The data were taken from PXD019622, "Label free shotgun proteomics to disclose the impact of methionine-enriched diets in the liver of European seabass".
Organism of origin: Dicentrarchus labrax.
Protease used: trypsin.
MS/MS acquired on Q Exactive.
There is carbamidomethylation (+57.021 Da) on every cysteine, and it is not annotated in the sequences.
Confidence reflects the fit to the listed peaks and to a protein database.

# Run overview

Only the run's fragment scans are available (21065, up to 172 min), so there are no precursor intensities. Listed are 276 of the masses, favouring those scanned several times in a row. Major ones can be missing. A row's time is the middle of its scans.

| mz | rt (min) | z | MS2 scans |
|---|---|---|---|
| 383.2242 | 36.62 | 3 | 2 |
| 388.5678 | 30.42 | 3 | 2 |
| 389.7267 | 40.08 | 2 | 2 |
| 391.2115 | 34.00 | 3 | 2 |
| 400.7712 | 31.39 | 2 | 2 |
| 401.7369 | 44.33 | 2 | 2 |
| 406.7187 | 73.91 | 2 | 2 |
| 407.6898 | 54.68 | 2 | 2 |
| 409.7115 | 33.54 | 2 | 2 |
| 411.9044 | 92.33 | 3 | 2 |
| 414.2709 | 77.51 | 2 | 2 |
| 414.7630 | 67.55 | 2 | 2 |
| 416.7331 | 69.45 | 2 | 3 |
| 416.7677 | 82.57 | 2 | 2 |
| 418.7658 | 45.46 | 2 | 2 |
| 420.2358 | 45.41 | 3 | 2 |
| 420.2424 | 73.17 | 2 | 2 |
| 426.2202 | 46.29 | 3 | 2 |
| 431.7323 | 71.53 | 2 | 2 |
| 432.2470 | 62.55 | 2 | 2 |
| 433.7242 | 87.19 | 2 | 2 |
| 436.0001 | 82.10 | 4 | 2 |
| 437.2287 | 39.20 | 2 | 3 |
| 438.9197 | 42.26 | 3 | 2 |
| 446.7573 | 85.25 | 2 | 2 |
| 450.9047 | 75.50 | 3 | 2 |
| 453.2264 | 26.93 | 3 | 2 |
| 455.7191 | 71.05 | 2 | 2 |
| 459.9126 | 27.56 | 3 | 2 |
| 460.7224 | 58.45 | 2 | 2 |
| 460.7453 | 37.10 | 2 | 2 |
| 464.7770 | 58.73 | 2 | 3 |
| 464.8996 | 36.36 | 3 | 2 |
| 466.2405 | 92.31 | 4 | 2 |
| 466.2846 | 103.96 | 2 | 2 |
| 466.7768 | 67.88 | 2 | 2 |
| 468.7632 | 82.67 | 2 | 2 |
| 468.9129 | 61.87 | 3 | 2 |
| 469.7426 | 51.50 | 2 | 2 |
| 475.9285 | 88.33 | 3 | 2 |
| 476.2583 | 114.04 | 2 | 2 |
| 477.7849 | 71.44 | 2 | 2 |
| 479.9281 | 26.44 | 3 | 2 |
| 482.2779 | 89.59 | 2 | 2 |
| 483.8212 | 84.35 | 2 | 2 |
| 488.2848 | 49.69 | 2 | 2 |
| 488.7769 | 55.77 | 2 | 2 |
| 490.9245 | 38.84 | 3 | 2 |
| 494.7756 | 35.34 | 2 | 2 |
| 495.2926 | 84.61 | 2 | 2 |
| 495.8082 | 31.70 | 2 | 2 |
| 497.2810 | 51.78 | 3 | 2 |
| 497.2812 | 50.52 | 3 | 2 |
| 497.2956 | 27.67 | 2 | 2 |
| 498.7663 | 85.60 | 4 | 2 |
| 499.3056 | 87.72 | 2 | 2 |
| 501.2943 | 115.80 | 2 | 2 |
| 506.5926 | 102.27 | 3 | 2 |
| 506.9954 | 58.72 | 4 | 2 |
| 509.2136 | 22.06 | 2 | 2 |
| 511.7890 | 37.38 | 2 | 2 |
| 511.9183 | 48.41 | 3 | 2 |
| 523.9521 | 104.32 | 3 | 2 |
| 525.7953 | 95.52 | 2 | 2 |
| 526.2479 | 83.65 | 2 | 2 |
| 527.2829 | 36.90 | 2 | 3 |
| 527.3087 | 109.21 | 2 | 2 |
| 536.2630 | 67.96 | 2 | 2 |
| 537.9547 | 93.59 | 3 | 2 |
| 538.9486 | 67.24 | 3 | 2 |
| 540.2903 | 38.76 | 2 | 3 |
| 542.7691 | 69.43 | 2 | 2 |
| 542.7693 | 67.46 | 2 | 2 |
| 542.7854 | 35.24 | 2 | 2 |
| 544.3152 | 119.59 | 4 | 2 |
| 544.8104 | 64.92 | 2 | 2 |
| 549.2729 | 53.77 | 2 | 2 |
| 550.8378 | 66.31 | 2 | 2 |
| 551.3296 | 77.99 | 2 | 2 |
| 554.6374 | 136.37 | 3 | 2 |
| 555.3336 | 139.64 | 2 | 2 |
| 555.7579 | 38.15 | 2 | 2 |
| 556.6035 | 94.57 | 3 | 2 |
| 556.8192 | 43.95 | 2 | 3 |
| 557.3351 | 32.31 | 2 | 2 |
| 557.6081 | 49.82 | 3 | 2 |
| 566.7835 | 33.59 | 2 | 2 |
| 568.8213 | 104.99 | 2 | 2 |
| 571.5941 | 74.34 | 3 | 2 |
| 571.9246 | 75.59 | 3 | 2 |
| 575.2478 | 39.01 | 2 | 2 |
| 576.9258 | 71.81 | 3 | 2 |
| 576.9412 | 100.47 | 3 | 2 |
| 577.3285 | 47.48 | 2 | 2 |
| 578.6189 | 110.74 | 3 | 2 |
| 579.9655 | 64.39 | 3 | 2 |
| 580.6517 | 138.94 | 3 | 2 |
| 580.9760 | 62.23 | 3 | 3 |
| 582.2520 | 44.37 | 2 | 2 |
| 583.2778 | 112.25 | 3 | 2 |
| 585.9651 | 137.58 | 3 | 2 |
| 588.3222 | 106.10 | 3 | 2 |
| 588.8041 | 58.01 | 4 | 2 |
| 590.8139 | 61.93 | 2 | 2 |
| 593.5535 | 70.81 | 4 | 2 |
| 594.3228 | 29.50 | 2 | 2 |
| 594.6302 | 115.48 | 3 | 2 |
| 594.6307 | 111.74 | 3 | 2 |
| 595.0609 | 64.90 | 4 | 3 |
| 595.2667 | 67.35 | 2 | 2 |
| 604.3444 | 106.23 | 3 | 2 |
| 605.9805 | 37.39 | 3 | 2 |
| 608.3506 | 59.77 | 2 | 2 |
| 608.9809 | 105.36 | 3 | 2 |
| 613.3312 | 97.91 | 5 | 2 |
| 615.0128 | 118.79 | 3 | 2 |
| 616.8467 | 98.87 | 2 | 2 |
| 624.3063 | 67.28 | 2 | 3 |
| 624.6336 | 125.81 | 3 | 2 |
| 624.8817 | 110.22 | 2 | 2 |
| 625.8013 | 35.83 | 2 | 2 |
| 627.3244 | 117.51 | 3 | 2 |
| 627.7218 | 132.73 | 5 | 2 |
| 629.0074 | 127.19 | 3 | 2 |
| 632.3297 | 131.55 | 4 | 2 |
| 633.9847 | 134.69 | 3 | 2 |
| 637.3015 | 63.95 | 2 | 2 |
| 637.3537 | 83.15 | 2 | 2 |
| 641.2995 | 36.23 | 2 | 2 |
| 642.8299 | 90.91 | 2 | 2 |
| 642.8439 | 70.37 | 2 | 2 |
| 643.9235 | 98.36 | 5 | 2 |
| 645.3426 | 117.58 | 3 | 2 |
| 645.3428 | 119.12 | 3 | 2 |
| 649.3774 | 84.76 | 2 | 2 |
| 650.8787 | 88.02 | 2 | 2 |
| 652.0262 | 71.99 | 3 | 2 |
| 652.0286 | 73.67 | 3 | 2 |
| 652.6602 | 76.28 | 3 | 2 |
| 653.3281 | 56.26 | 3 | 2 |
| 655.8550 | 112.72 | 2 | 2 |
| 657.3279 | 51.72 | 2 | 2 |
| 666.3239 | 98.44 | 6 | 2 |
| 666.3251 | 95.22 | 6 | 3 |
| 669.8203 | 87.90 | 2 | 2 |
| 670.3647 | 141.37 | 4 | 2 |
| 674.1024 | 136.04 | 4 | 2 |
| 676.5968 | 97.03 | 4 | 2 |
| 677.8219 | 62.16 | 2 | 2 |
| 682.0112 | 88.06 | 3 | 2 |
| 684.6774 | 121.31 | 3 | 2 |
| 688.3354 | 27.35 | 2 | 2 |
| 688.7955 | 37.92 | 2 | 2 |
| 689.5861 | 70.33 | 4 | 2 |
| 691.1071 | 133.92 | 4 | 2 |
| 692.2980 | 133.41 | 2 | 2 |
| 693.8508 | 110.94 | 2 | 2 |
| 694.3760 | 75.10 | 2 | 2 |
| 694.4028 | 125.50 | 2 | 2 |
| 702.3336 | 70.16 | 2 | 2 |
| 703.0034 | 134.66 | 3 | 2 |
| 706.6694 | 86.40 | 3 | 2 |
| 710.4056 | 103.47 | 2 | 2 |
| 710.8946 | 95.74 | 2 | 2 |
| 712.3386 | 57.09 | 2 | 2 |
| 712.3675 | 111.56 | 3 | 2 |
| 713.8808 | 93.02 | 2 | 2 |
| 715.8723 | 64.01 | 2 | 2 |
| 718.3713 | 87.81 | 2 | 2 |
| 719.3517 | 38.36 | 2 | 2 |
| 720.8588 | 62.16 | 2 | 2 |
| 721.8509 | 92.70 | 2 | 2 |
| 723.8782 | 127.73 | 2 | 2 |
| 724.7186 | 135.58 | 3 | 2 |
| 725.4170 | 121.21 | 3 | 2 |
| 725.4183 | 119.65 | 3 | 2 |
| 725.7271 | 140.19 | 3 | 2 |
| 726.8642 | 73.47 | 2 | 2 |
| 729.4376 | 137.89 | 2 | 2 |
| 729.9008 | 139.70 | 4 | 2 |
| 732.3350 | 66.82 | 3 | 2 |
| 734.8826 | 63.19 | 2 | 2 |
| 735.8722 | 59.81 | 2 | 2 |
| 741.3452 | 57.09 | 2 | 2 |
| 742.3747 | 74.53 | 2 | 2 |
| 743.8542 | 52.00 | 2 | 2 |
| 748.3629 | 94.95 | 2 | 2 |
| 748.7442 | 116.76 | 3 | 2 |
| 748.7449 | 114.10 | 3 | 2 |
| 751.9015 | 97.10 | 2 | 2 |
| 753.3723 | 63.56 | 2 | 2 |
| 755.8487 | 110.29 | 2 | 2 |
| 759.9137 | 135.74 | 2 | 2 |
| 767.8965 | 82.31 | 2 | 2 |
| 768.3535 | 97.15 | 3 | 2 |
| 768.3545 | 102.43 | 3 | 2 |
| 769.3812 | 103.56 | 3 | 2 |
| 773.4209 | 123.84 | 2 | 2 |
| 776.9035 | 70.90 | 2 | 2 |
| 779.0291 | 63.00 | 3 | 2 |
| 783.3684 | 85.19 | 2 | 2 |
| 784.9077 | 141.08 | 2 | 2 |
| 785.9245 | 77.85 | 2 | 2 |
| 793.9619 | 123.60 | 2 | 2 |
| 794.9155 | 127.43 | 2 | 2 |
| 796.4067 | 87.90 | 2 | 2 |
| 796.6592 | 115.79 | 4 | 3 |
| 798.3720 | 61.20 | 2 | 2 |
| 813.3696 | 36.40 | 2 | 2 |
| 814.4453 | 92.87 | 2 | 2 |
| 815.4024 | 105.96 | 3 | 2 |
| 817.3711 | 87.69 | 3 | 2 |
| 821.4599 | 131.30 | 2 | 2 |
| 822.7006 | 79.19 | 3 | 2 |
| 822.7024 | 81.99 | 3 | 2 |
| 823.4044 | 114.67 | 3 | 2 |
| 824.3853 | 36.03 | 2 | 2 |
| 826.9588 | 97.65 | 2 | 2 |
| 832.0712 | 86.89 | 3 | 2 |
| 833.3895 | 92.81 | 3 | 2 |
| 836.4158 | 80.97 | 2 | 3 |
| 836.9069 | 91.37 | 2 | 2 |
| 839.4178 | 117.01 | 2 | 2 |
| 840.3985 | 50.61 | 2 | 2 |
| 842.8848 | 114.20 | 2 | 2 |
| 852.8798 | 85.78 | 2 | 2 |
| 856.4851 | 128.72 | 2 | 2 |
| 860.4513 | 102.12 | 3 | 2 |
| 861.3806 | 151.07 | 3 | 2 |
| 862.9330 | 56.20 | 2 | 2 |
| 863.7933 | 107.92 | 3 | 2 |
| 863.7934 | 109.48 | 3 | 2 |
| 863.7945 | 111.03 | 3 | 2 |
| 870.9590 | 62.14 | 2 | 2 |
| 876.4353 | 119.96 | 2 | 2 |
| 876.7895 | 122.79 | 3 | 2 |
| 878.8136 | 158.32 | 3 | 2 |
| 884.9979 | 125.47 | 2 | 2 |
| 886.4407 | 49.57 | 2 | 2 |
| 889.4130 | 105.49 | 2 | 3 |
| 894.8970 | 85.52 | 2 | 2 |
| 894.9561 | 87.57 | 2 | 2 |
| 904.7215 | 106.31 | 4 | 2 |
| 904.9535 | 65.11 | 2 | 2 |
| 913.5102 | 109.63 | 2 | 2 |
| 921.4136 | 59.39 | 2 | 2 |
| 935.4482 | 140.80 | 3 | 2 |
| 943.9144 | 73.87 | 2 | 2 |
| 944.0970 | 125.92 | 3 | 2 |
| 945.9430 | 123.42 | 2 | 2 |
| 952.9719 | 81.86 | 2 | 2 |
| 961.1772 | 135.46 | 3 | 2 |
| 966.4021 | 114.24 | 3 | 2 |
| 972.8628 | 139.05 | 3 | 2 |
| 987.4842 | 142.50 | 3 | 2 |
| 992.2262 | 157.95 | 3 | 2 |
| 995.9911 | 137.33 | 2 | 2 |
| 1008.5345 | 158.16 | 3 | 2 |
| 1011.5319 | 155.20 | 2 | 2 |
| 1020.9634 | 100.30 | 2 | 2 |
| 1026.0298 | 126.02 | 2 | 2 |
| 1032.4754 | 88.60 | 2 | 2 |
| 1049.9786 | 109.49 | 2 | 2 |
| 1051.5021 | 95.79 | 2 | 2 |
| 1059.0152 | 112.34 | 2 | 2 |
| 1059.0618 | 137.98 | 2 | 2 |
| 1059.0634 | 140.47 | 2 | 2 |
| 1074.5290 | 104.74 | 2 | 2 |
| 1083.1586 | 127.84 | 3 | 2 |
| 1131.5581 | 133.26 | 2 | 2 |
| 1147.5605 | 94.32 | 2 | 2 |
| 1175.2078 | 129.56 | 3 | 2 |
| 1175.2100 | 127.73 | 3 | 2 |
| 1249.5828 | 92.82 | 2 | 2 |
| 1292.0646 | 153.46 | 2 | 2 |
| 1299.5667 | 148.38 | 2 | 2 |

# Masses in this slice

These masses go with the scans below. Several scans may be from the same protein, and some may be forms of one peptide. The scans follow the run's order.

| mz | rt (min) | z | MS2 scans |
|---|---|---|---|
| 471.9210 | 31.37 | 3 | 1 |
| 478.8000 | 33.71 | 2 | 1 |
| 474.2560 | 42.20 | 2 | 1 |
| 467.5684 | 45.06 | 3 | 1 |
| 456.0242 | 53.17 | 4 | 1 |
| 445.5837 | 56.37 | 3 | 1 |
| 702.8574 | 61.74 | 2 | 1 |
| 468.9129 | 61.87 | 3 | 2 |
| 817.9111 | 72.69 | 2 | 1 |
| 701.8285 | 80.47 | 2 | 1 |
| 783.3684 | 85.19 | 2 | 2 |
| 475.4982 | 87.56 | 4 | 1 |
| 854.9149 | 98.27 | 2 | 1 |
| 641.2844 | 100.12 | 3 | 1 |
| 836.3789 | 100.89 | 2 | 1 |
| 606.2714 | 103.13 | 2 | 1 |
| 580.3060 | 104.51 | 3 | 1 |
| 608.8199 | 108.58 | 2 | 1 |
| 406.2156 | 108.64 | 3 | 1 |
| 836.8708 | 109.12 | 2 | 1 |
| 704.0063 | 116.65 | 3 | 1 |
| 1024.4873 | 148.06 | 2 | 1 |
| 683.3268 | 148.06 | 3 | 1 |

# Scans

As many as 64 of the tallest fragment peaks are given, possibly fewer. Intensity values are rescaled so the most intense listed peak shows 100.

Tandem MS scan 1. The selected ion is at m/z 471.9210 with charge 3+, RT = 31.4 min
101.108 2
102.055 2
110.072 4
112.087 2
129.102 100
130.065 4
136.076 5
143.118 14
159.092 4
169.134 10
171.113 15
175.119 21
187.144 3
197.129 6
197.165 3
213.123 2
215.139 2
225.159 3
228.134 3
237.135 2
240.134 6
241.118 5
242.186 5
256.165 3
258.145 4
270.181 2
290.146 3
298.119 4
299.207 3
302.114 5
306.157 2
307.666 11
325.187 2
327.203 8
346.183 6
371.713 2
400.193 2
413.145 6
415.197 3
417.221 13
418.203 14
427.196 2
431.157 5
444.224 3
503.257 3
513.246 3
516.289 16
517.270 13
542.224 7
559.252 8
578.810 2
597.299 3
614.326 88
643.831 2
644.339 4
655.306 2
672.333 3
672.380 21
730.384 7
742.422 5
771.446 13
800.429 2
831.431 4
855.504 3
Peptide call: KEWDLKPVQDR, high
Marked peaks:
* 101.108 = a_1
* 102.055 = imm. E
* 112.087 = imm. R-NH3
* 159.092 = imm. W
* 169.134 = PV-CO internal
* 175.119 = y_1
* 197.129 = PV internal
* 228.134 = VQ internal
* 240.134 = b_2-H2O
* 241.118 = b_2-NH3
* 242.186 = LK internal
* 258.145 = b_2
* 290.146 = y_2
* 302.114 = WD internal
* 307.666 = y_5^2
* 325.187 = PVQ internal
* 371.713 = y_6^2
* 400.193 = y_3-H2O
* 413.145 = EWD-H2O internal
* 415.197 = WDL internal
* 418.203 = y_3
* 427.196 = b_3-NH3
* 431.157 = EWD internal
* 444.224 = b_3
* 517.270 = y_4
* 542.224 = b_4-NH3
* 559.252 = b_4
* 578.810 = y_9^2
* 597.299 = y_5-NH3
* 614.326 = y_5
* 644.339 = a_5
* 655.306 = b_5-NH3
* 672.333 = b_5
* 742.422 = y_6
* 800.429 = b_6
* 855.504 = y_7

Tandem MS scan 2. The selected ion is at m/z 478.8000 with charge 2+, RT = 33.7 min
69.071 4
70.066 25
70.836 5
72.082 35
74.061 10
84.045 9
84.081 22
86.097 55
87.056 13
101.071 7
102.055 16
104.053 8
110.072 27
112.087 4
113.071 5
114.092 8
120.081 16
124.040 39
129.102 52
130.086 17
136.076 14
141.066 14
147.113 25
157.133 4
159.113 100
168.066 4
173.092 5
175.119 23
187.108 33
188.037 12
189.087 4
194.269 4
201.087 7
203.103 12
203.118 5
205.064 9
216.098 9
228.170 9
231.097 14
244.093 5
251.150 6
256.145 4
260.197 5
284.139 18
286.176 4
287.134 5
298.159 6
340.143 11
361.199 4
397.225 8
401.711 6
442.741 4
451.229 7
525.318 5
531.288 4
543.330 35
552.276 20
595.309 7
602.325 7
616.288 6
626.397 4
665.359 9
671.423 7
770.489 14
Peptide call: SVVKPWIK, high
Marked peaks:
* 70.066 = imm. P
* 72.082 = imm. V
* 84.081 = imm. K-NH3
* 86.097 = imm. L/I
* 129.102 = y_1-H2O
* 130.086 = y_1-NH3
* 147.113 = y_1
* 159.113 = a_2
* 187.108 = b_2
* 260.197 = y_2
* 286.176 = b_3
* 397.225 = PWI internal
* 525.318 = y_4-H2O
* 543.330 = y_4
* 671.423 = y_5
* 770.489 = y_6

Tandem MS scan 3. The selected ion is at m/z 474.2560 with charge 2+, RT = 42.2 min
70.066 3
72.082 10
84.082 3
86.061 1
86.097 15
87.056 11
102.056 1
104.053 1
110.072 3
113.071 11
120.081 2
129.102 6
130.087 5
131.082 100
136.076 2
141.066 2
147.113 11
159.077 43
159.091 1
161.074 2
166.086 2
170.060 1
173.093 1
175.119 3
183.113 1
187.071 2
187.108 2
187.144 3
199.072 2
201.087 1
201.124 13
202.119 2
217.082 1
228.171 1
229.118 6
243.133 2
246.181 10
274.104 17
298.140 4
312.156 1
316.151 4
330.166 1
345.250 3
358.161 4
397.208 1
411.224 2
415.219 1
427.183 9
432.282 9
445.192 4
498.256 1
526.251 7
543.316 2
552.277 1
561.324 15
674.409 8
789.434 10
Peptide call: SADIESVVK, high
Marked peaks:
* 72.082 = imm. V
* 84.082 = imm. K-NH3
* 86.097 = imm. L/I
* 102.056 = imm. E
* 129.102 = y_1-H2O
* 130.087 = y_1-NH3
* 131.082 = a_2
* 141.066 = b_2-H2O
* 147.113 = y_1
* 159.077 = b_2
* 187.071 = AD internal
* 187.108 = SV internal
* 199.072 = ES-H2O internal
* 201.124 = DI-CO internal
* 217.082 = ES internal
* 228.171 = y_2-H2O
* 229.118 = DI internal
* 243.133 = IE internal
* 246.181 = y_2
* 274.104 = b_3
* 298.140 = ESV-H2O internal
* 312.156 = IES-H2O internal
* 316.151 = ESV internal
* 330.166 = IES internal
* 345.250 = y_3
* 358.161 = DIE internal
* 415.219 = ESVV internal
* 432.282 = y_4
* 445.192 = DIES internal
* 543.316 = y_5-H2O
* 561.324 = y_5
* 674.409 = y_6
* 789.434 = y_7

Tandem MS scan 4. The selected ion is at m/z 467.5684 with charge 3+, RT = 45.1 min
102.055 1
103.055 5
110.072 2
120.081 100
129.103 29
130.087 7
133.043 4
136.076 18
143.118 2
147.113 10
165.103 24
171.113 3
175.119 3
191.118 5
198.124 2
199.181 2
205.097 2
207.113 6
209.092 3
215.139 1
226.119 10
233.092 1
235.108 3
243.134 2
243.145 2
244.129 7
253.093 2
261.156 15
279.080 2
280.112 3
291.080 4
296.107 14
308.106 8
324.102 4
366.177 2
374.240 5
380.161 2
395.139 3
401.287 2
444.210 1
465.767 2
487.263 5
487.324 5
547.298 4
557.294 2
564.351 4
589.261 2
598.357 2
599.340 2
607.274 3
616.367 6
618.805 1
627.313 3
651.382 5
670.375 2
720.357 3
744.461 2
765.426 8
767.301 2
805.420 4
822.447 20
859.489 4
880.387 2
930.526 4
Peptide call: FCYADKELINK, high
Marked peaks:
* 102.055 = imm. E
* 120.081 = imm. F
* 129.103 = y_1-H2O
* 130.087 = y_1-NH3
* 133.043 = imm. C(cam)
* 136.076 = imm. Y
* 147.113 = y_1
* 207.113 = YA-CO internal
* 215.139 = EL-CO internal
* 235.108 = YA internal
* 243.134 = EL internal
* 243.145 = y_2-H2O
* 244.129 = y_2-NH3
* 261.156 = y_2
* 280.112 = a_2
* 296.107 = CY-CO internal
* 308.106 = b_2
* 324.102 = CY internal
* 374.240 = y_3
* 395.139 = CYA internal
* 444.210 = ADKE internal
* 465.767 = y_8^2
* 487.324 = y_4
* 547.298 = y_9^2
* 598.357 = y_5-H2O
* 599.340 = y_5-NH3
* 616.367 = y_5
* 618.805 = y_10-NH3^2
* 627.313 = y_10^2
* 744.461 = y_6
* 859.489 = y_7
* 930.526 = y_8
Further peaks fit a co-eluting peptide: IGNSYIIR [z=2] - b_2 171.113, y_1 175.119, y_3 401.287, y_4 564.351, y_5 651.382, y_6 765.426, y_7 822.447

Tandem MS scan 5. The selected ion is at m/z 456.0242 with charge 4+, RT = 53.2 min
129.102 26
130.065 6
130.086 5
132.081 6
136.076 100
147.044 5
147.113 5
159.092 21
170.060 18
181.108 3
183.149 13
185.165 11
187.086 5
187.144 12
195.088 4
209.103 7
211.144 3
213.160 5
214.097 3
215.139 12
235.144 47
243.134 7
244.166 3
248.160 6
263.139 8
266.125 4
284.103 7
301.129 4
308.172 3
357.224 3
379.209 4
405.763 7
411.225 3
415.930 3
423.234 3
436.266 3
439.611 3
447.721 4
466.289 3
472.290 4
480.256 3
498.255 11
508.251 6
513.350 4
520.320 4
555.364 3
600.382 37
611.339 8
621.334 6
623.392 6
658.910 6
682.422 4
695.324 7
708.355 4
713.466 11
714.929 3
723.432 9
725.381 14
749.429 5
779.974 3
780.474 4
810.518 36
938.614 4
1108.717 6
Peptide call: YVLEAHGLKPISLRPK, high
Marked peaks:
* 129.102 = y_1-H2O
* 130.086 = y_1-NH3
* 136.076 = imm. Y
* 147.113 = y_1
* 181.108 = AH-CO internal
* 183.149 = PI-CO internal
* 185.165 = VL-CO internal
* 195.088 = HG internal
* 209.103 = AH internal
* 211.144 = PI internal
* 213.160 = VL internal
* 215.139 = LE-CO internal
* 235.144 = a_2
* 243.134 = LE internal
* 244.166 = y_2
* 263.139 = b_2
* 266.125 = AHG internal
* 308.172 = HGL internal
* 357.224 = SLR internal
* 379.209 = AHGL internal
* 405.763 = y_7^2
* 415.930 = y_11^3
* 436.266 = HGLK internal
* 439.611 = y_12^3
* 513.350 = y_4
* 520.320 = y_14^3
* 600.382 = y_5
* 623.392 = y_11^2
* 658.910 = y_12^2
* 713.466 = y_6
* 723.432 = y_13^2
* 779.974 = y_14^2
* 780.474 = y_14^2 13C
* 810.518 = y_7
* 938.614 = y_8
* 1108.717 = y_10

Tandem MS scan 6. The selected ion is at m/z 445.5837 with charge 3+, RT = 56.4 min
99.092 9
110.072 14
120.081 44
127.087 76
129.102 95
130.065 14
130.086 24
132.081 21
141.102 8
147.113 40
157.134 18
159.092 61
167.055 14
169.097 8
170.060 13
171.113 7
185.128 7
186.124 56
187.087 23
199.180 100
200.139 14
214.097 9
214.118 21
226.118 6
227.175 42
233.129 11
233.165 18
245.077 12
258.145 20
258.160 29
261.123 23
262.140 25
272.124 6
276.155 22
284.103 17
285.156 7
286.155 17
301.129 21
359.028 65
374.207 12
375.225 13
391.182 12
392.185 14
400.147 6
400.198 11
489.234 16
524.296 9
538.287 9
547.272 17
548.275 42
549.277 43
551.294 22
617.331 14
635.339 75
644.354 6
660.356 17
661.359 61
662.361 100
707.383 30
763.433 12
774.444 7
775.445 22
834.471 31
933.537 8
Peptide call: VWNVAKPYIDK as its M+2 isotope, high
Marked peaks:
* 129.102 = y_1-H2O
* 130.086 = y_1-NH3
* 147.113 = y_1
* 159.092 = imm. W
* 258.160 = a_2
* 262.140 = y_2
* 285.156 = NVA internal
* 286.155 = b_2
* 374.207 = PYI internal
* 375.225 = y_3
* 400.198 = b_3
* 489.234 = PYID internal
* 524.296 = y_9^2
* 538.287 = y_4
* 617.331 = y_10^2
* 635.339 = y_5
* 763.433 = y_6
* 834.471 = y_7
* 933.537 = y_8

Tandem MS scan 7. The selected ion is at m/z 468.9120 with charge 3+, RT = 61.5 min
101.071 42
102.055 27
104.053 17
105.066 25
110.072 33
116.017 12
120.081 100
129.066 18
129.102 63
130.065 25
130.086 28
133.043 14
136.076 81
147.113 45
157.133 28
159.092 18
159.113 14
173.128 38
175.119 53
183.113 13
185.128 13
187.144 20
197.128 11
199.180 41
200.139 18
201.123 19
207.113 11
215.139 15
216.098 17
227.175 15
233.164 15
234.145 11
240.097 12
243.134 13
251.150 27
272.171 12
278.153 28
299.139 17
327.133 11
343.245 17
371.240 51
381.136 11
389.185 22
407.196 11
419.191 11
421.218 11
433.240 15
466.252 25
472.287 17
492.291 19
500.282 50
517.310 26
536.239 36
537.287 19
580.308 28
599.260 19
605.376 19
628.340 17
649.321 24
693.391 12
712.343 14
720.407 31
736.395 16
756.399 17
Peptide call: RTLEQQLEEMK, high
Marked peaks:
* 101.071 = imm. Q
* 102.055 = imm. E
* 104.053 = imm. M
* 129.102 = y_1-H2O
* 130.086 = y_1-NH3
* 147.113 = y_1
* 278.153 = y_2
* 343.245 = a_3
* 371.240 = b_3
* 389.185 = y_3-H2O
* 407.196 = y_3
* 472.287 = a_4
* 500.282 = b_4
* 536.239 = y_4
* 628.340 = b_5
* 649.321 = y_5
* 756.399 = b_6

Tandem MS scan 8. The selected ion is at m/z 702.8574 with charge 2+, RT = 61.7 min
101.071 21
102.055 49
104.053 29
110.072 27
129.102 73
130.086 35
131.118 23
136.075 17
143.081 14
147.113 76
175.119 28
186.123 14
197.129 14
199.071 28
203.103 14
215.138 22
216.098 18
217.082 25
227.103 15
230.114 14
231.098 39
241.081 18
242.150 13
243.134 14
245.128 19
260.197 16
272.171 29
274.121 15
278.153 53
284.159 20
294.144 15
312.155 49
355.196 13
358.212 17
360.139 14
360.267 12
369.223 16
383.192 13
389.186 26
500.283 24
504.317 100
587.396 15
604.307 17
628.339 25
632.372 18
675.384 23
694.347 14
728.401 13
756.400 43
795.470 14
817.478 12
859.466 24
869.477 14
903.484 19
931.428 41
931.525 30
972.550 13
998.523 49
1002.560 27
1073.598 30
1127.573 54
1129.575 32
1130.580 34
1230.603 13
The same neutral mass as scan 7, in a different charge state and at about the same time. Shared peaks include scan 7's b_4, b_5, b_6, y_1 and y_2.
Peptide call: RTLEQQLEEMK, fairly high
Marked peaks:
* 101.071 = imm. Q
* 102.055 = imm. E
* 104.053 = imm. M
* 129.102 = y_1-H2O
* 130.086 = y_1-NH3
* 147.113 = y_1
* 278.153 = y_2
* 389.186 = y_3-H2O
* 500.283 = b_4
* 628.339 = b_5
* 694.347 = prec-NH3^2
* 728.401 = a_6
* 756.400 = b_6
* 869.477 = b_7
* 998.523 = b_8
* 1127.573 = b_9
* 1230.603 = y_10-H2O

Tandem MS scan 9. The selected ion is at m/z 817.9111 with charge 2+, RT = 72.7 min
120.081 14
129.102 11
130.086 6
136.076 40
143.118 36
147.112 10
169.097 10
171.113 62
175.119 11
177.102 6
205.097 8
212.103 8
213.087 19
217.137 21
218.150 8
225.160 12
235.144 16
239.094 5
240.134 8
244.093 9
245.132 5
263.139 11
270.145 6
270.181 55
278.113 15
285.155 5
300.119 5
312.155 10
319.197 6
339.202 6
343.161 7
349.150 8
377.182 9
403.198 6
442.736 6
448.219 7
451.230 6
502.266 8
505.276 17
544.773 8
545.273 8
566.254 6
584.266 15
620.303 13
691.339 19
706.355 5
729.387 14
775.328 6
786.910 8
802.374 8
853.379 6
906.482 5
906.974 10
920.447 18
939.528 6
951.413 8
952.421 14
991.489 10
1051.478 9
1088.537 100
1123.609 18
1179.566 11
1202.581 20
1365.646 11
Peptide call: AVVYNPATQADWTAK, high
Marked peaks:
* 129.102 = y_1-H2O
* 130.086 = y_1-NH3
* 136.076 = imm. Y
* 143.118 = a_2
* 147.112 = y_1
* 169.097 = PA internal
* 171.113 = b_2
* 212.103 = NP internal
* 218.150 = y_2
* 235.144 = VY-CO internal
* 263.139 = VY internal
* 270.145 = PAT internal
* 270.181 = b_3
* 278.113 = YN internal
* 319.197 = y_3
* 377.182 = VYN internal
* 505.276 = y_4
* 544.773 = y_10^2
* 545.273 = y_10^2 13C
* 584.266 = PATQAD internal
* 620.303 = y_5
* 691.339 = y_6
* 802.374 = y_7-NH3
* 920.447 = y_8
* 991.489 = y_9
* 1088.537 = y_10
* 1202.581 = y_11
* 1365.646 = y_12

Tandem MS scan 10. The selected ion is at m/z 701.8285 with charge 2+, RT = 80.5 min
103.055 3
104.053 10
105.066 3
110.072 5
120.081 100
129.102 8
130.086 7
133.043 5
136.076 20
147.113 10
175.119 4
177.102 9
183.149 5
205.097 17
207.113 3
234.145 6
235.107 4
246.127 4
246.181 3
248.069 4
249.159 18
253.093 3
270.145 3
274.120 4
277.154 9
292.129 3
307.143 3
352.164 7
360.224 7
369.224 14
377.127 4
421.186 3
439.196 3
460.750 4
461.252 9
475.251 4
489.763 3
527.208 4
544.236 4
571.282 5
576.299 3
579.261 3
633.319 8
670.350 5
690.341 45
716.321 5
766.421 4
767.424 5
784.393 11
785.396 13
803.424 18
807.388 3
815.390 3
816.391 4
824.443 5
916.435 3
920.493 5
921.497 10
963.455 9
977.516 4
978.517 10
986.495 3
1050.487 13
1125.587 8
Peptide call: FGFSCLGGTDNVK as its M+1 isotope, high
Marked peaks:
* 120.081 = imm. F
* 129.102 = y_1-H2O
* 130.086 = y_1-NH3
* 133.043 = imm. C(cam)
* 147.113 = y_1
* 177.102 = a_2
* 205.097 = b_2
* 207.113 = FS-CO internal
* 235.107 = FS internal
* 246.127 = CL-CO internal
* 246.181 = y_2
* 248.069 = SC internal
* 274.120 = CL internal
* 292.129 = GFS internal
* 352.164 = b_3
* 360.224 = y_3
* 421.186 = b_4-H2O
* 439.196 = b_4
* 475.251 = y_4
* 576.299 = y_5
* 633.319 = y_6
* 690.341 = y_7
* 803.424 = y_8
* 963.455 = y_9
* 1050.487 = y_10

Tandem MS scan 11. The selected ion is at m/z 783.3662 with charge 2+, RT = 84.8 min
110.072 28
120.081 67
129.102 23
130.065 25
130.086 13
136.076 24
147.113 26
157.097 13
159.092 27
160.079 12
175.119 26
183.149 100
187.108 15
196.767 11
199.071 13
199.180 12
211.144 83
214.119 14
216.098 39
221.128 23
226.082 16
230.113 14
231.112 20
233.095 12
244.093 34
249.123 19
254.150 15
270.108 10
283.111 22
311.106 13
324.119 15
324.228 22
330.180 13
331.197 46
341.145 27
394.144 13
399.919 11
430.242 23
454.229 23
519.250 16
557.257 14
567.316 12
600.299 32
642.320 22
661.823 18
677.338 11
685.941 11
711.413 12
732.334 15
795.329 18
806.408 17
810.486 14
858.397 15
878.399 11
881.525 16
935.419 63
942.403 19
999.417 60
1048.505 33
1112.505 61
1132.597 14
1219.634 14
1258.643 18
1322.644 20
Peptide call: NEPILGFM[Oxidation]EGSAER, high
Marked peaks:
* 120.081 = imm. F
* 175.119 = y_1
* 216.098 = a_2
* 226.082 = b_2-H2O
* 244.093 = b_2
* 324.119 = b_3-NH3
* 324.228 = PIL internal
* 341.145 = b_3
* 454.229 = b_4
* 519.250 = y_5
* 567.316 = b_5
* 661.823 = y_12^2
* 795.329 = y_7
* 878.399 = y_8-CH4SO
* 935.419 = y_9-CH4SO
* 942.403 = y_8
* 999.417 = y_9
* 1048.505 = y_10-CH4SO
* 1112.505 = y_10
* 1258.643 = y_12-CH4SO
* 1322.644 = y_12

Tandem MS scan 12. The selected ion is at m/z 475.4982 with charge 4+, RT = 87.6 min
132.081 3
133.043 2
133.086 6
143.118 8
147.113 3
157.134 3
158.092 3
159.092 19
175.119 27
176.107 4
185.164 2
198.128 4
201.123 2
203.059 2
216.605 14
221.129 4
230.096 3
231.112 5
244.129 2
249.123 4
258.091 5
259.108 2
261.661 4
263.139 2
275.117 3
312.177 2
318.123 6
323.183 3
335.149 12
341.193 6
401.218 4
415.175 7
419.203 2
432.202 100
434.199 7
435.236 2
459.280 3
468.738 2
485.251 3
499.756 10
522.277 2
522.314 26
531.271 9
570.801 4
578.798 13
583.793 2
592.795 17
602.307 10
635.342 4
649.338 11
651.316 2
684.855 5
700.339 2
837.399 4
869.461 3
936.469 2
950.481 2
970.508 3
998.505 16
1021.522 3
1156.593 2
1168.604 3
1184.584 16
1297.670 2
Peptide call: FTVHIRDEWLAVPCR, high
Marked peaks:
* 133.043 = imm. C(cam)
* 158.092 = y_1-NH3
* 159.092 = imm. W
* 175.119 = y_1
* 201.123 = TV internal
* 216.605 = y_3^2
* 221.129 = a_2
* 230.096 = PC-CO internal
* 231.112 = b_2-H2O
* 249.123 = b_2
* 258.091 = PC internal
* 318.123 = y_2-NH3
* 335.149 = y_2
* 415.175 = y_3-NH3
* 432.202 = y_3
* 435.236 = b_7^2
* 485.251 = b_4
* 499.756 = b_8^2
* 522.277 = b_13^3
* 531.271 = y_4
* 583.793 = b_9-H2O^2
* 592.795 = b_9^2
* 602.307 = y_5
* 649.338 = b_10^2
* 684.855 = b_11^2
* 869.461 = b_7
* 970.508 = a_8
* 998.505 = b_8
* 1156.593 = a_9
* 1184.584 = b_9
* 1297.670 = b_10

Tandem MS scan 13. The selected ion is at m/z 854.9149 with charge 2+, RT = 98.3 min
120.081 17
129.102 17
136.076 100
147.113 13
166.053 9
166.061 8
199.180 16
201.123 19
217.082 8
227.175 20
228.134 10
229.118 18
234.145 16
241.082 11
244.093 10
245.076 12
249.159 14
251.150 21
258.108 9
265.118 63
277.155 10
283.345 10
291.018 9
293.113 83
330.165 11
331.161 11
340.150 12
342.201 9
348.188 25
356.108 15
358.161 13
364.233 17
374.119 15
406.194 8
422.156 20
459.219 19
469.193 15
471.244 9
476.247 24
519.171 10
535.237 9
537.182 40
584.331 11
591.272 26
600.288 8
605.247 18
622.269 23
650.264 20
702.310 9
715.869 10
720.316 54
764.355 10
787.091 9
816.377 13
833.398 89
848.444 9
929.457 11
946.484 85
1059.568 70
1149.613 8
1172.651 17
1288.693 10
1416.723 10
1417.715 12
Peptide call: YEEDILLLEDQNSK, high
Marked peaks:
* 129.102 = y_1-H2O
* 136.076 = imm. Y
* 147.113 = y_1
* 199.180 = IL-CO internal
* 201.123 = DI-CO internal
* 217.082 = ED-CO internal
* 227.175 = IL internal
* 229.118 = DI internal
* 234.145 = y_2
* 244.093 = DQ internal
* 245.076 = ED internal
* 265.118 = a_2
* 293.113 = b_2
* 331.161 = y_3-NH3
* 340.150 = EDI-H2O internal
* 342.201 = DIL internal
* 348.188 = y_3
* 356.108 = EED-H2O internal
* 358.161 = EDI internal
* 374.119 = EED internal
* 422.156 = b_3
* 459.219 = y_4-NH3
* 471.244 = EDIL internal
* 476.247 = y_4
* 519.171 = b_4-H2O
* 537.182 = b_4
* 591.272 = y_5
* 622.269 = a_5
* 650.264 = b_5
* 702.310 = y_6-H2O
* 720.316 = y_6
* 816.377 = y_7-NH3
* 833.398 = y_7
* 929.457 = y_8-NH3
* 946.484 = y_8
* 1059.568 = y_9
* 1172.651 = y_10
* 1416.723 = y_12
* 1417.715 = y_12 13C

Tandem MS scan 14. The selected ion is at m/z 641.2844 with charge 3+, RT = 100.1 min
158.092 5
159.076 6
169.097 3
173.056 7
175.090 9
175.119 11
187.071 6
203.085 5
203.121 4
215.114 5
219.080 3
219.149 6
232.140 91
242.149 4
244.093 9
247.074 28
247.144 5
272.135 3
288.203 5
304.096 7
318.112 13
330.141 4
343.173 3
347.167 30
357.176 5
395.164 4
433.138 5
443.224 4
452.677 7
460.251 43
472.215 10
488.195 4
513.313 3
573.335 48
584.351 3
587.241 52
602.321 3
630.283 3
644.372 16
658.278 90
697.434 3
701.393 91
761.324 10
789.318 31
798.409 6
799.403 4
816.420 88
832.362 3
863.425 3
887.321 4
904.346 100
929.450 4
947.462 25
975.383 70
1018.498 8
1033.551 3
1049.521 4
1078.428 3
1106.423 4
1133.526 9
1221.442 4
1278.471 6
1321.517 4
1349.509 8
Peptide call: RDAEDAMDAMDGALLDGR, high
Marked peaks:
* 158.092 = y_1-NH3
* 159.076 = DA-CO internal
* 173.056 = DG internal
* 175.090 = AM-CO internal
* 175.119 = y_1
* 187.071 = DA internal
* 203.085 = AM internal
* 215.114 = y_2-NH3
* 219.080 = MD-CO internal
* 232.140 = y_2
* 242.149 = GAL internal
* 244.093 = DGA internal
* 247.074 = MD internal
* 272.135 = b_2
* 304.096 = MDG internal
* 318.112 = DAM internal
* 330.141 = y_3-NH3
* 343.173 = b_3
* 347.167 = y_3
* 357.176 = DGAL internal
* 395.164 = b_7^2
* 433.138 = DAMD internal
* 443.224 = y_4-NH3
* 452.677 = b_8^2
* 460.251 = y_4
* 472.215 = b_4
* 488.195 = b_9^2
* 573.335 = y_5
* 587.241 = b_5
* 630.283 = a_6
* 644.372 = y_6
* 658.278 = b_6
* 701.393 = y_7
* 761.324 = a_7
* 789.318 = b_7
* 798.409 = y_8-H2O
* 816.420 = y_8
* 887.321 = b_8-NH3
* 904.346 = b_8
* 929.450 = y_9-H2O
* 947.462 = y_9
* 975.383 = b_9
* 1018.498 = y_10
* 1078.428 = a_10
* 1106.423 = b_10
* 1133.526 = y_11
* 1221.442 = b_11
* 1278.471 = b_12
* 1321.517 = a_13
* 1349.509 = b_13

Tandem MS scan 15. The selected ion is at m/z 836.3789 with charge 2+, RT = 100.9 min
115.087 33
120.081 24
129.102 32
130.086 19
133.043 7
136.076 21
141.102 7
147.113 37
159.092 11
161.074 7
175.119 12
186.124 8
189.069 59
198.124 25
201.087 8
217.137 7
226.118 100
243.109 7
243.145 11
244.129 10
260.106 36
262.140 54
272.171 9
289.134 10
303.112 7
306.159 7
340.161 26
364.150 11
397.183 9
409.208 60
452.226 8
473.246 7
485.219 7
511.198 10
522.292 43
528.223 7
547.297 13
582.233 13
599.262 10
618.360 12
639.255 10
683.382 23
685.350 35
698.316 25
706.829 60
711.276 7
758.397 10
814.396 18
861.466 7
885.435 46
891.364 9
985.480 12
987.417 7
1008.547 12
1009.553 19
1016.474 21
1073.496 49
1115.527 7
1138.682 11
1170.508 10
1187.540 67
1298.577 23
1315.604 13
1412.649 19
Peptide call: MGAPQNGMAEYLFDK, high
Marked peaks:
* 120.081 = imm. F
* 129.102 = y_1-H2O
* 130.086 = y_1-NH3
* 136.076 = imm. Y
* 147.113 = y_1
* 161.074 = a_2
* 189.069 = b_2
* 198.124 = PQ-CO internal
* 201.087 = AE internal
* 226.118 = PQ internal
* 243.109 = QN internal
* 244.129 = y_2-H2O
* 260.106 = b_3
* 262.140 = y_2
* 303.112 = NGM internal
* 340.161 = PQN internal
* 364.150 = AEY internal
* 397.183 = PQNG internal
* 409.208 = y_3
* 485.219 = b_5
* 522.292 = y_4
* 528.223 = PQNGM internal
* 582.233 = b_6-NH3
* 599.262 = b_6
* 639.255 = b_7-NH3
* 685.350 = y_5
* 698.316 = y_12-NH3^2
* 706.829 = y_12^2
* 814.396 = y_6
* 885.435 = y_7
* 1016.474 = y_8
* 1073.496 = y_9
* 1170.508 = y_10-NH3
* 1187.540 = y_10
* 1298.577 = y_11-NH3
* 1315.604 = y_11
* 1412.649 = y_12

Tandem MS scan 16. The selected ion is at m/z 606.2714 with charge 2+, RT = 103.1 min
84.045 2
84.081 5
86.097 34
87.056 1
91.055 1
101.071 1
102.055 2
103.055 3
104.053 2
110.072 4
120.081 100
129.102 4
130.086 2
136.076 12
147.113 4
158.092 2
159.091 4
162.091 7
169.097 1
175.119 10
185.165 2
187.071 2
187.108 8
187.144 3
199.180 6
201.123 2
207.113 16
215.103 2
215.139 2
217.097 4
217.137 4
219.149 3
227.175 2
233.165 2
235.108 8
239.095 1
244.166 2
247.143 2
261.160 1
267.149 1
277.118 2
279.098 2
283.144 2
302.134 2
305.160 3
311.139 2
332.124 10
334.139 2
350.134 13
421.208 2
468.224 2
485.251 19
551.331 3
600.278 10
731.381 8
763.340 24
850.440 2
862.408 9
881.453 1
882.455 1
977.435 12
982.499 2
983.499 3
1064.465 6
Peptide call: FSDVYDYFR, high
Marked peaks:
* 120.081 = imm. F
* 136.076 = imm. Y
* 158.092 = y_1-NH3
* 175.119 = y_1
* 187.108 = DV-CO internal
* 207.113 = a_2
* 215.103 = DV internal
* 217.097 = b_2-H2O
* 235.108 = b_2
* 279.098 = YD internal
* 283.144 = YF-CO internal
* 302.134 = SDV internal
* 305.160 = y_2-NH3
* 311.139 = YF internal
* 332.124 = b_3-H2O
* 350.134 = b_3
* 468.224 = y_3-NH3
* 485.251 = y_3
* 600.278 = y_4
* 763.340 = y_5
* 862.408 = y_6
* 977.435 = y_7
* 1064.465 = y_8

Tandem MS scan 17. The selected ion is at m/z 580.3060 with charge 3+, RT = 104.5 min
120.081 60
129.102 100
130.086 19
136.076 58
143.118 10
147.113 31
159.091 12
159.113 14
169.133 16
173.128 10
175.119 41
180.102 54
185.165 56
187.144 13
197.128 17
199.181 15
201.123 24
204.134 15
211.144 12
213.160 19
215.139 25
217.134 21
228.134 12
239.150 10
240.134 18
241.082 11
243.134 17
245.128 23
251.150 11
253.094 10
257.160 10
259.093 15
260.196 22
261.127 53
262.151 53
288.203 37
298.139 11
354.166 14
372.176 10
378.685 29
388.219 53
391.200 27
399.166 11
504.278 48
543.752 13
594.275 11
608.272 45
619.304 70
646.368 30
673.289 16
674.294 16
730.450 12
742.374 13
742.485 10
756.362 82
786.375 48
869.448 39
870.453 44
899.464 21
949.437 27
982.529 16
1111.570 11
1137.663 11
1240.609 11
Peptide call: KQELEEILHDLESR, high
Marked peaks:
* 120.081 = b_2-H2O^2
* 175.119 = y_1
* 239.150 = b_2-H2O
* 240.134 = b_2-NH3
* 257.160 = b_2
* 262.151 = y_2
* 354.166 = ELE-H2O internal
* 372.176 = ELE internal
* 378.685 = y_6^2
* 504.278 = y_4
* 619.304 = y_5
* 756.362 = y_6
* 869.448 = y_7
* 870.453 = b_7
* 982.529 = y_8
* 1111.570 = y_9
* 1240.609 = y_10

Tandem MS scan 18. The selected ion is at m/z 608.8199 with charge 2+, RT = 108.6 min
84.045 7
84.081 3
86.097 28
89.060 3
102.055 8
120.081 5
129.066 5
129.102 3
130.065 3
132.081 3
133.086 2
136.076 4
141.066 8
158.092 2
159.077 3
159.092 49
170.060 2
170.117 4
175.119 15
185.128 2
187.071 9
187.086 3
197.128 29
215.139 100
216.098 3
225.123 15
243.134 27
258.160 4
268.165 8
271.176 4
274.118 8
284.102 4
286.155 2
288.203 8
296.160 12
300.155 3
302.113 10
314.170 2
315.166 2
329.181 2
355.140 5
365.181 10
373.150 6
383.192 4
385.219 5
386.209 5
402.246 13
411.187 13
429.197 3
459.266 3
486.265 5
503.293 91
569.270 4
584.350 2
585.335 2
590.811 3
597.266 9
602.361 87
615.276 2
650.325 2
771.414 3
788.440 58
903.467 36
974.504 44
Peptide call: ELADWVTNLR, high
Marked peaks:
* 84.045 = imm. E-H2O
* 86.097 = imm. L/I
* 102.055 = a_1
* 158.092 = y_1-NH3
* 159.077 = AD-CO internal
* 159.092 = imm. W
* 175.119 = y_1
* 185.128 = LA internal
* 187.071 = AD internal
* 215.139 = a_2
* 216.098 = TN internal
* 225.123 = b_2-H2O
* 243.134 = b_2
* 258.160 = WV-CO internal
* 271.176 = y_2-NH3
* 274.118 = DW-CO internal
* 286.155 = WV internal
* 288.203 = y_2
* 296.160 = b_3-H2O
* 300.155 = LAD internal
* 302.113 = DW internal
* 314.170 = b_3
* 315.166 = VTN internal
* 329.181 = TNL internal
* 373.150 = ADW internal
* 385.219 = y_3-NH3
* 386.209 = y_6-NH3^2
* 402.246 = y_3
* 411.187 = b_4-H2O
* 429.197 = b_4
* 486.265 = y_4-NH3
* 503.293 = y_4
* 584.350 = y_5-H2O
* 585.335 = y_5-NH3
* 597.266 = b_5-H2O
* 602.361 = y_5
* 615.276 = b_5
* 771.414 = y_6-NH3
* 788.440 = y_6
* 903.467 = y_7
* 974.504 = y_8

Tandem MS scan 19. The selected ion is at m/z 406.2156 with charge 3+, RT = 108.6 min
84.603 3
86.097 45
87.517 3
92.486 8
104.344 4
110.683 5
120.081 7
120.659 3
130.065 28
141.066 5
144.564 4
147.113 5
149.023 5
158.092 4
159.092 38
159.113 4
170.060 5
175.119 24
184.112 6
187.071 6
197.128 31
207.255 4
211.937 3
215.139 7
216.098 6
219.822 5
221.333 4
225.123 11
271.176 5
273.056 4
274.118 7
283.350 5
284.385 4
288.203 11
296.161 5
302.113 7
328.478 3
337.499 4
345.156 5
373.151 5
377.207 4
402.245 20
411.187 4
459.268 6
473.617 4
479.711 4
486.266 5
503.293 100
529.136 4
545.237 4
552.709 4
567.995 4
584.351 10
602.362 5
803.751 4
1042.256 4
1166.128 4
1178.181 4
Same neutral mass as scan 18, at another charge and at about the same time. Shared peaks include scan 18's y_1, y_2, y_3, y_4 and y_5.
Peptide call: ELADWVTNLR, high
Marked peaks:
* 86.097 = imm. L/I
* 158.092 = y_1-NH3
* 159.092 = imm. W
* 175.119 = y_1
* 187.071 = AD internal
* 215.139 = a_2
* 216.098 = TN internal
* 225.123 = b_2-H2O
* 271.176 = y_2-NH3
* 274.118 = DW-CO internal
* 288.203 = y_2
* 296.161 = b_3-H2O
* 302.113 = DW internal
* 373.151 = ADW internal
* 402.245 = y_3
* 411.187 = b_4-H2O
* 486.266 = y_4-NH3
* 503.293 = y_4
* 584.351 = y_5-H2O
* 602.362 = y_5

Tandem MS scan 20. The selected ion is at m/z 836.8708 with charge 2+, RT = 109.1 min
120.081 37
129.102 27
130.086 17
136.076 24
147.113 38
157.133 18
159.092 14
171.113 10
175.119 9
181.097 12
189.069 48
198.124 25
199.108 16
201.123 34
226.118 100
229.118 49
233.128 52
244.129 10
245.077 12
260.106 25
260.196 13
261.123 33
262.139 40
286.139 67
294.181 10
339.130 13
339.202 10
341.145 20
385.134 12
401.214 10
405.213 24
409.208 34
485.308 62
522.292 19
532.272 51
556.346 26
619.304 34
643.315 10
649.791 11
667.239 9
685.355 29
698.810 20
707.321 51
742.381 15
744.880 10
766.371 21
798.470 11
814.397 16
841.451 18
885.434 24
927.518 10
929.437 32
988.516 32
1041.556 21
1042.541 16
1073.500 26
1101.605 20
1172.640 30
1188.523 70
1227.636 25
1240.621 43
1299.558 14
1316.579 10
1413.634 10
Relative to scan 15, the neutral mass is about 0.98 Da heavier. Recurring here: scan 15's y_1, y_2, y_3, y_4, y_5, y_6, y_7 and y_9. Shifted by that mass, divided by the ion's charge: scan 15's y_10 to 1188.523, y_11 to 1316.579, y_12 to 1413.634, y_12^2 to 707.321.
Peptide call: MGAPQN[Deamidated]GMAEYLFDK, high
Marked peaks:
* 120.081 = imm. F
* 129.102 = y_1-H2O
* 130.086 = y_1-NH3
* 136.076 = imm. Y
* 147.113 = y_1
* 189.069 = b_2
* 226.118 = GAP internal
* 244.129 = y_2-H2O
* 260.106 = b_3
* 262.139 = y_2
* 341.145 = PQN[Deamidated] internal
* 409.208 = y_3
* 522.292 = y_4
* 649.791 = y_11-H2O^2
* 685.355 = y_5
* 698.810 = y_12-NH3^2
* 707.321 = y_12^2
* 814.397 = y_6
* 885.434 = y_7
* 1073.500 = y_9
* 1188.523 = y_10
* 1299.558 = y_11-NH3
* 1316.579 = y_11
* 1413.634 = y_12

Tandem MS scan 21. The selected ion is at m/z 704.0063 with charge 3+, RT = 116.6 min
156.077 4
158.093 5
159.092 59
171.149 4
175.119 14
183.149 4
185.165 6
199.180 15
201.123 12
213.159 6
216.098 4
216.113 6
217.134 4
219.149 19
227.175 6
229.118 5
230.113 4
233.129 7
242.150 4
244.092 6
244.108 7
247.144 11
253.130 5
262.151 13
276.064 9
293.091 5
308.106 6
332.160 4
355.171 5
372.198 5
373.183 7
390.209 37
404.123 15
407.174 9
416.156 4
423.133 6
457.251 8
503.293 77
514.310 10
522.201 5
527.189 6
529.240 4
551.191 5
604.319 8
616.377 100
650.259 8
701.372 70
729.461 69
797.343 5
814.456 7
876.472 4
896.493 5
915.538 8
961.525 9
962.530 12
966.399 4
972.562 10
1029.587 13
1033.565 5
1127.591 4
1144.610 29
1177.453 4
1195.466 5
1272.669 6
Peptide call: VFCDQSTQN[Deamidated]GGWLLIQSR, high
Marked peaks:
* 158.093 = y_1-NH3
* 159.092 = imm. W
* 175.119 = y_1
* 199.180 = LL-CO internal
* 216.098 = QS internal
* 216.113 = GW-CO internal
* 219.149 = a_2
* 227.175 = LL internal
* 230.113 = TQ internal
* 242.150 = IQ internal
* 244.092 = DQ internal
* 244.108 = GW internal
* 247.144 = b_2
* 262.151 = y_2
* 276.064 = CD internal
* 308.106 = FC internal
* 372.198 = y_3-H2O
* 373.183 = y_3-NH3
* 390.209 = y_3
* 404.123 = CDQ internal
* 407.174 = b_3
* 416.156 = N[Deamidated]GGW internal
* 423.133 = FCD internal
* 503.293 = y_4
* 522.201 = b_4
* 551.191 = FCDQ internal
* 616.377 = y_5
* 650.259 = b_5
* 729.461 = y_6
* 915.538 = y_7
* 966.399 = b_8
* 972.562 = y_8
* 1029.587 = y_9
* 1127.591 = y_10-NH3
* 1144.610 = y_10
* 1177.453 = b_11-H2O
* 1195.466 = b_11
* 1272.669 = y_11

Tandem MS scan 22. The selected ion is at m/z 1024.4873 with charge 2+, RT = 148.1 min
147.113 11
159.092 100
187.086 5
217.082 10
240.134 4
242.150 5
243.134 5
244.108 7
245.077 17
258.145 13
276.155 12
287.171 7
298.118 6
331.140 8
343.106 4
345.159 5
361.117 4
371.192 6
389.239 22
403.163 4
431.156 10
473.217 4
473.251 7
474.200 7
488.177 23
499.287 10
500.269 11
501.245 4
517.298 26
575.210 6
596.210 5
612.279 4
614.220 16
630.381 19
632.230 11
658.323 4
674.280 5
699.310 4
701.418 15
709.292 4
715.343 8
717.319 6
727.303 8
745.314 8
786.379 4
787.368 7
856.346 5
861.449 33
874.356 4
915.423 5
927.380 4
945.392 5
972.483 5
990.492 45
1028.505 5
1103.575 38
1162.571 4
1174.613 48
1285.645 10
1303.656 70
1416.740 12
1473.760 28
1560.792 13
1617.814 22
Peptide call: DEWGSGIEALECALQLEK, high
Marked peaks:
* 147.113 = y_1
* 159.092 = imm. W
* 217.082 = a_2
* 242.150 = LQ internal
* 243.134 = IE internal
* 244.108 = WG internal
* 245.077 = b_2
* 258.145 = y_2-H2O
* 276.155 = y_2
* 331.140 = WGS internal
* 343.106 = ECA-H2O internal
* 345.159 = CAL internal
* 361.117 = ECA internal
* 371.192 = QLE internal
* 389.239 = y_3
* 403.163 = a_3
* 431.156 = b_3
* 473.217 = CALQ internal
* 474.200 = ALEC internal
* 488.177 = b_4
* 499.287 = y_4-H2O
* 500.269 = y_4-NH3
* 517.298 = y_4
* 575.210 = b_5
* 614.220 = b_6-H2O
* 630.381 = y_5
* 632.230 = b_6
* 701.418 = y_6
* 717.319 = a_7
* 727.303 = b_7-H2O
* 745.314 = b_7
* 856.346 = b_8-H2O
* 861.449 = y_7
* 874.356 = b_8
* 927.380 = b_9-H2O
* 945.392 = b_9
* 972.483 = y_8-H2O
* 990.492 = y_8
* 1103.575 = y_9
* 1174.613 = y_10
* 1285.645 = y_11-H2O
* 1303.656 = y_11
* 1416.740 = y_12
* 1473.760 = y_13
* 1560.792 = y_14
* 1617.814 = y_15

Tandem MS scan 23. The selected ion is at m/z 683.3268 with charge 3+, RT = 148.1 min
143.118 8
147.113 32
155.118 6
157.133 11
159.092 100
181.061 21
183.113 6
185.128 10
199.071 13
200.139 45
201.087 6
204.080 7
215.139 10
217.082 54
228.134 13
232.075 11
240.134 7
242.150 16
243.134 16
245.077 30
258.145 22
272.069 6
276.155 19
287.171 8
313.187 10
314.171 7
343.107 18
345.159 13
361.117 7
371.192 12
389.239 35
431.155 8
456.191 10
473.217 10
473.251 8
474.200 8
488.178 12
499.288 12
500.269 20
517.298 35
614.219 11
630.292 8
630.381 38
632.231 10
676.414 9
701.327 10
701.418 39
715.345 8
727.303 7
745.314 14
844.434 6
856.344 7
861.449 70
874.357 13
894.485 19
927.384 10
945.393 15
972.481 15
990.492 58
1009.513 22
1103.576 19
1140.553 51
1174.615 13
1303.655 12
The same neutral mass as scan 22, at another charge and at about the same time. The peaks in common include that scan's y_4, y_5, y_6, y_7, y_8, y_9, y_10 and y_11.
Peptide call: DEWGSGIEALECALQLEK, high
Marked peaks:
* 147.113 = y_1
* 157.133 = AL-CO internal
* 159.092 = imm. W
* 185.128 = AL internal
* 201.087 = EA internal
* 204.080 = CA-CO internal
* 215.139 = IE-CO internal
* 217.082 = a_2
* 232.075 = CA internal
* 242.150 = LQ internal
* 243.134 = IE internal
* 245.077 = b_2
* 258.145 = y_2-H2O
* 276.155 = y_2
* 313.187 = ALQ internal
* 314.171 = IEA internal
* 343.107 = ECA-H2O internal
* 345.159 = CAL internal
* 361.117 = ECA internal
* 371.192 = QLE internal
* 389.239 = y_3
* 431.155 = b_3
* 473.217 = CALQ internal
* 474.200 = ALEC internal
* 488.178 = b_4
* 499.288 = y_4-H2O
* 500.269 = y_4-NH3
* 517.298 = y_4
* 614.219 = b_6-H2O
* 630.381 = y_5
* 632.231 = b_6
* 701.418 = y_6
* 727.303 = b_7-H2O
* 745.314 = b_7
* 856.344 = b_8-H2O
* 861.449 = y_7
* 874.357 = b_8
* 927.384 = b_9-H2O
* 945.393 = b_9
* 972.481 = y_8-H2O
* 990.492 = y_8
* 1103.576 = y_9
* 1174.615 = y_10
* 1303.655 = y_11

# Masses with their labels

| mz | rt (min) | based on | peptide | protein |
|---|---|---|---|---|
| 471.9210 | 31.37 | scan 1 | KEWDLKPVQDR | Multifunctional fusion protein (A0A8P4G655) |
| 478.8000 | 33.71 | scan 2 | SVVKPWIK | hal |
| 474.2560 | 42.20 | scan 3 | SADIESVVK | Multifunctional fusion protein (A0A8P4G655) |
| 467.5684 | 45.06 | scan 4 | FCYADKELINK | Multifunctional fusion protein (A0A8P4G655) |
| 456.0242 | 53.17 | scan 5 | YVLEAHGLKPISLRPK | hal |
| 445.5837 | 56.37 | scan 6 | VWNVAKPYIDK as its M+2 isotope | hal |
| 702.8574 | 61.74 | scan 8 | RTLEQQLEEMK | Myosin-10 (A0A8C4I0B1) |
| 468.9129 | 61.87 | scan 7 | RTLEQQLEEMK | Myosin-10 (A0A8C4I0B1) |
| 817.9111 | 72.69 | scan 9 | AVVYNPATQADWTAK | Myosin-10 (A0A8C4I0B1) |
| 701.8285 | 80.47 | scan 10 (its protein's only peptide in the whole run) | FGFSCLGGTDNVK as its M+1 isotope | Prostaglandin E synthase 3 (A0A8P4G2U4) (rests on one peptide) |
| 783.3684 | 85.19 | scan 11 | NEPILGFM[Oxidation]EGSAER | Multifunctional fusion protein (A0A8P4G655) |
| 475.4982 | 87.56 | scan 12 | FTVHIRDEWLAVPCR | hal |
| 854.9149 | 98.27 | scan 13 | YEEDILLLEDQNSK | Myosin-10 (A0A8C4I0B1) |
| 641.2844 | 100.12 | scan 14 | RDAEDAMDAMDGALLDGR | SFRS2 |
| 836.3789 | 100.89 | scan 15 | MGAPQNGMAEYLFDK | Ferritin (A0A8C4I394) |
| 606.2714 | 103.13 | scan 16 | FSDVYDYFR | fnta |
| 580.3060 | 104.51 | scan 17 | KQELEEILHDLESR | Myosin-10 (A0A8C4I0B1) |
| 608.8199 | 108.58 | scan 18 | ELADWVTNLR | Ferritin (A0A8C4I394) |
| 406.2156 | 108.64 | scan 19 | ELADWVTNLR | Ferritin (A0A8C4I394) |
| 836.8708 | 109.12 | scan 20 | MGAPQN[Deamidated]GMAEYLFDK | Ferritin (A0A8C4I394) |
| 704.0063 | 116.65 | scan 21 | VFCDQSTQN[Deamidated]GGWLLIQSR | fgb |
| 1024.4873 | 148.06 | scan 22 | DEWGSGIEALECALQLEK | Ferritin (A0A8C4I394) |
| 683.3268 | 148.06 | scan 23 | DEWGSGIEALECALQLEK | Ferritin (A0A8C4I394) |

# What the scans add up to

- Scans 1, 3, 4 and 11: 4 peptides of Multifunctional fusion protein (A0A8P4G655). These scans cover residues 145-158, 205-215, 225-235 and 437-445 of its 674 residues.
- Scans 2, 5, 6 and 12: 4 peptides of Histidine ammonia-lyase (hal, A0A8C4IAH0). These scans cover residues 4-18, 285-300, 585-592 and 612-622 of its 654 residues.
- Scans 7, 8, 9, 13 and 17: 4 peptides of Myosin-10 (LOC127356306, A0A8C4I0B1). These scans cover residues 19-33, 948-961, 1014-1027 and 1566-1576 of its 2011 residues.
- Scans 15, 18, 19, 20, 22 and 23: 3 peptides of Ferritin (LOC127351862, A0A8C4I394). These scans cover residues 89-106, 145-154 and 156-170 of its 178 residues.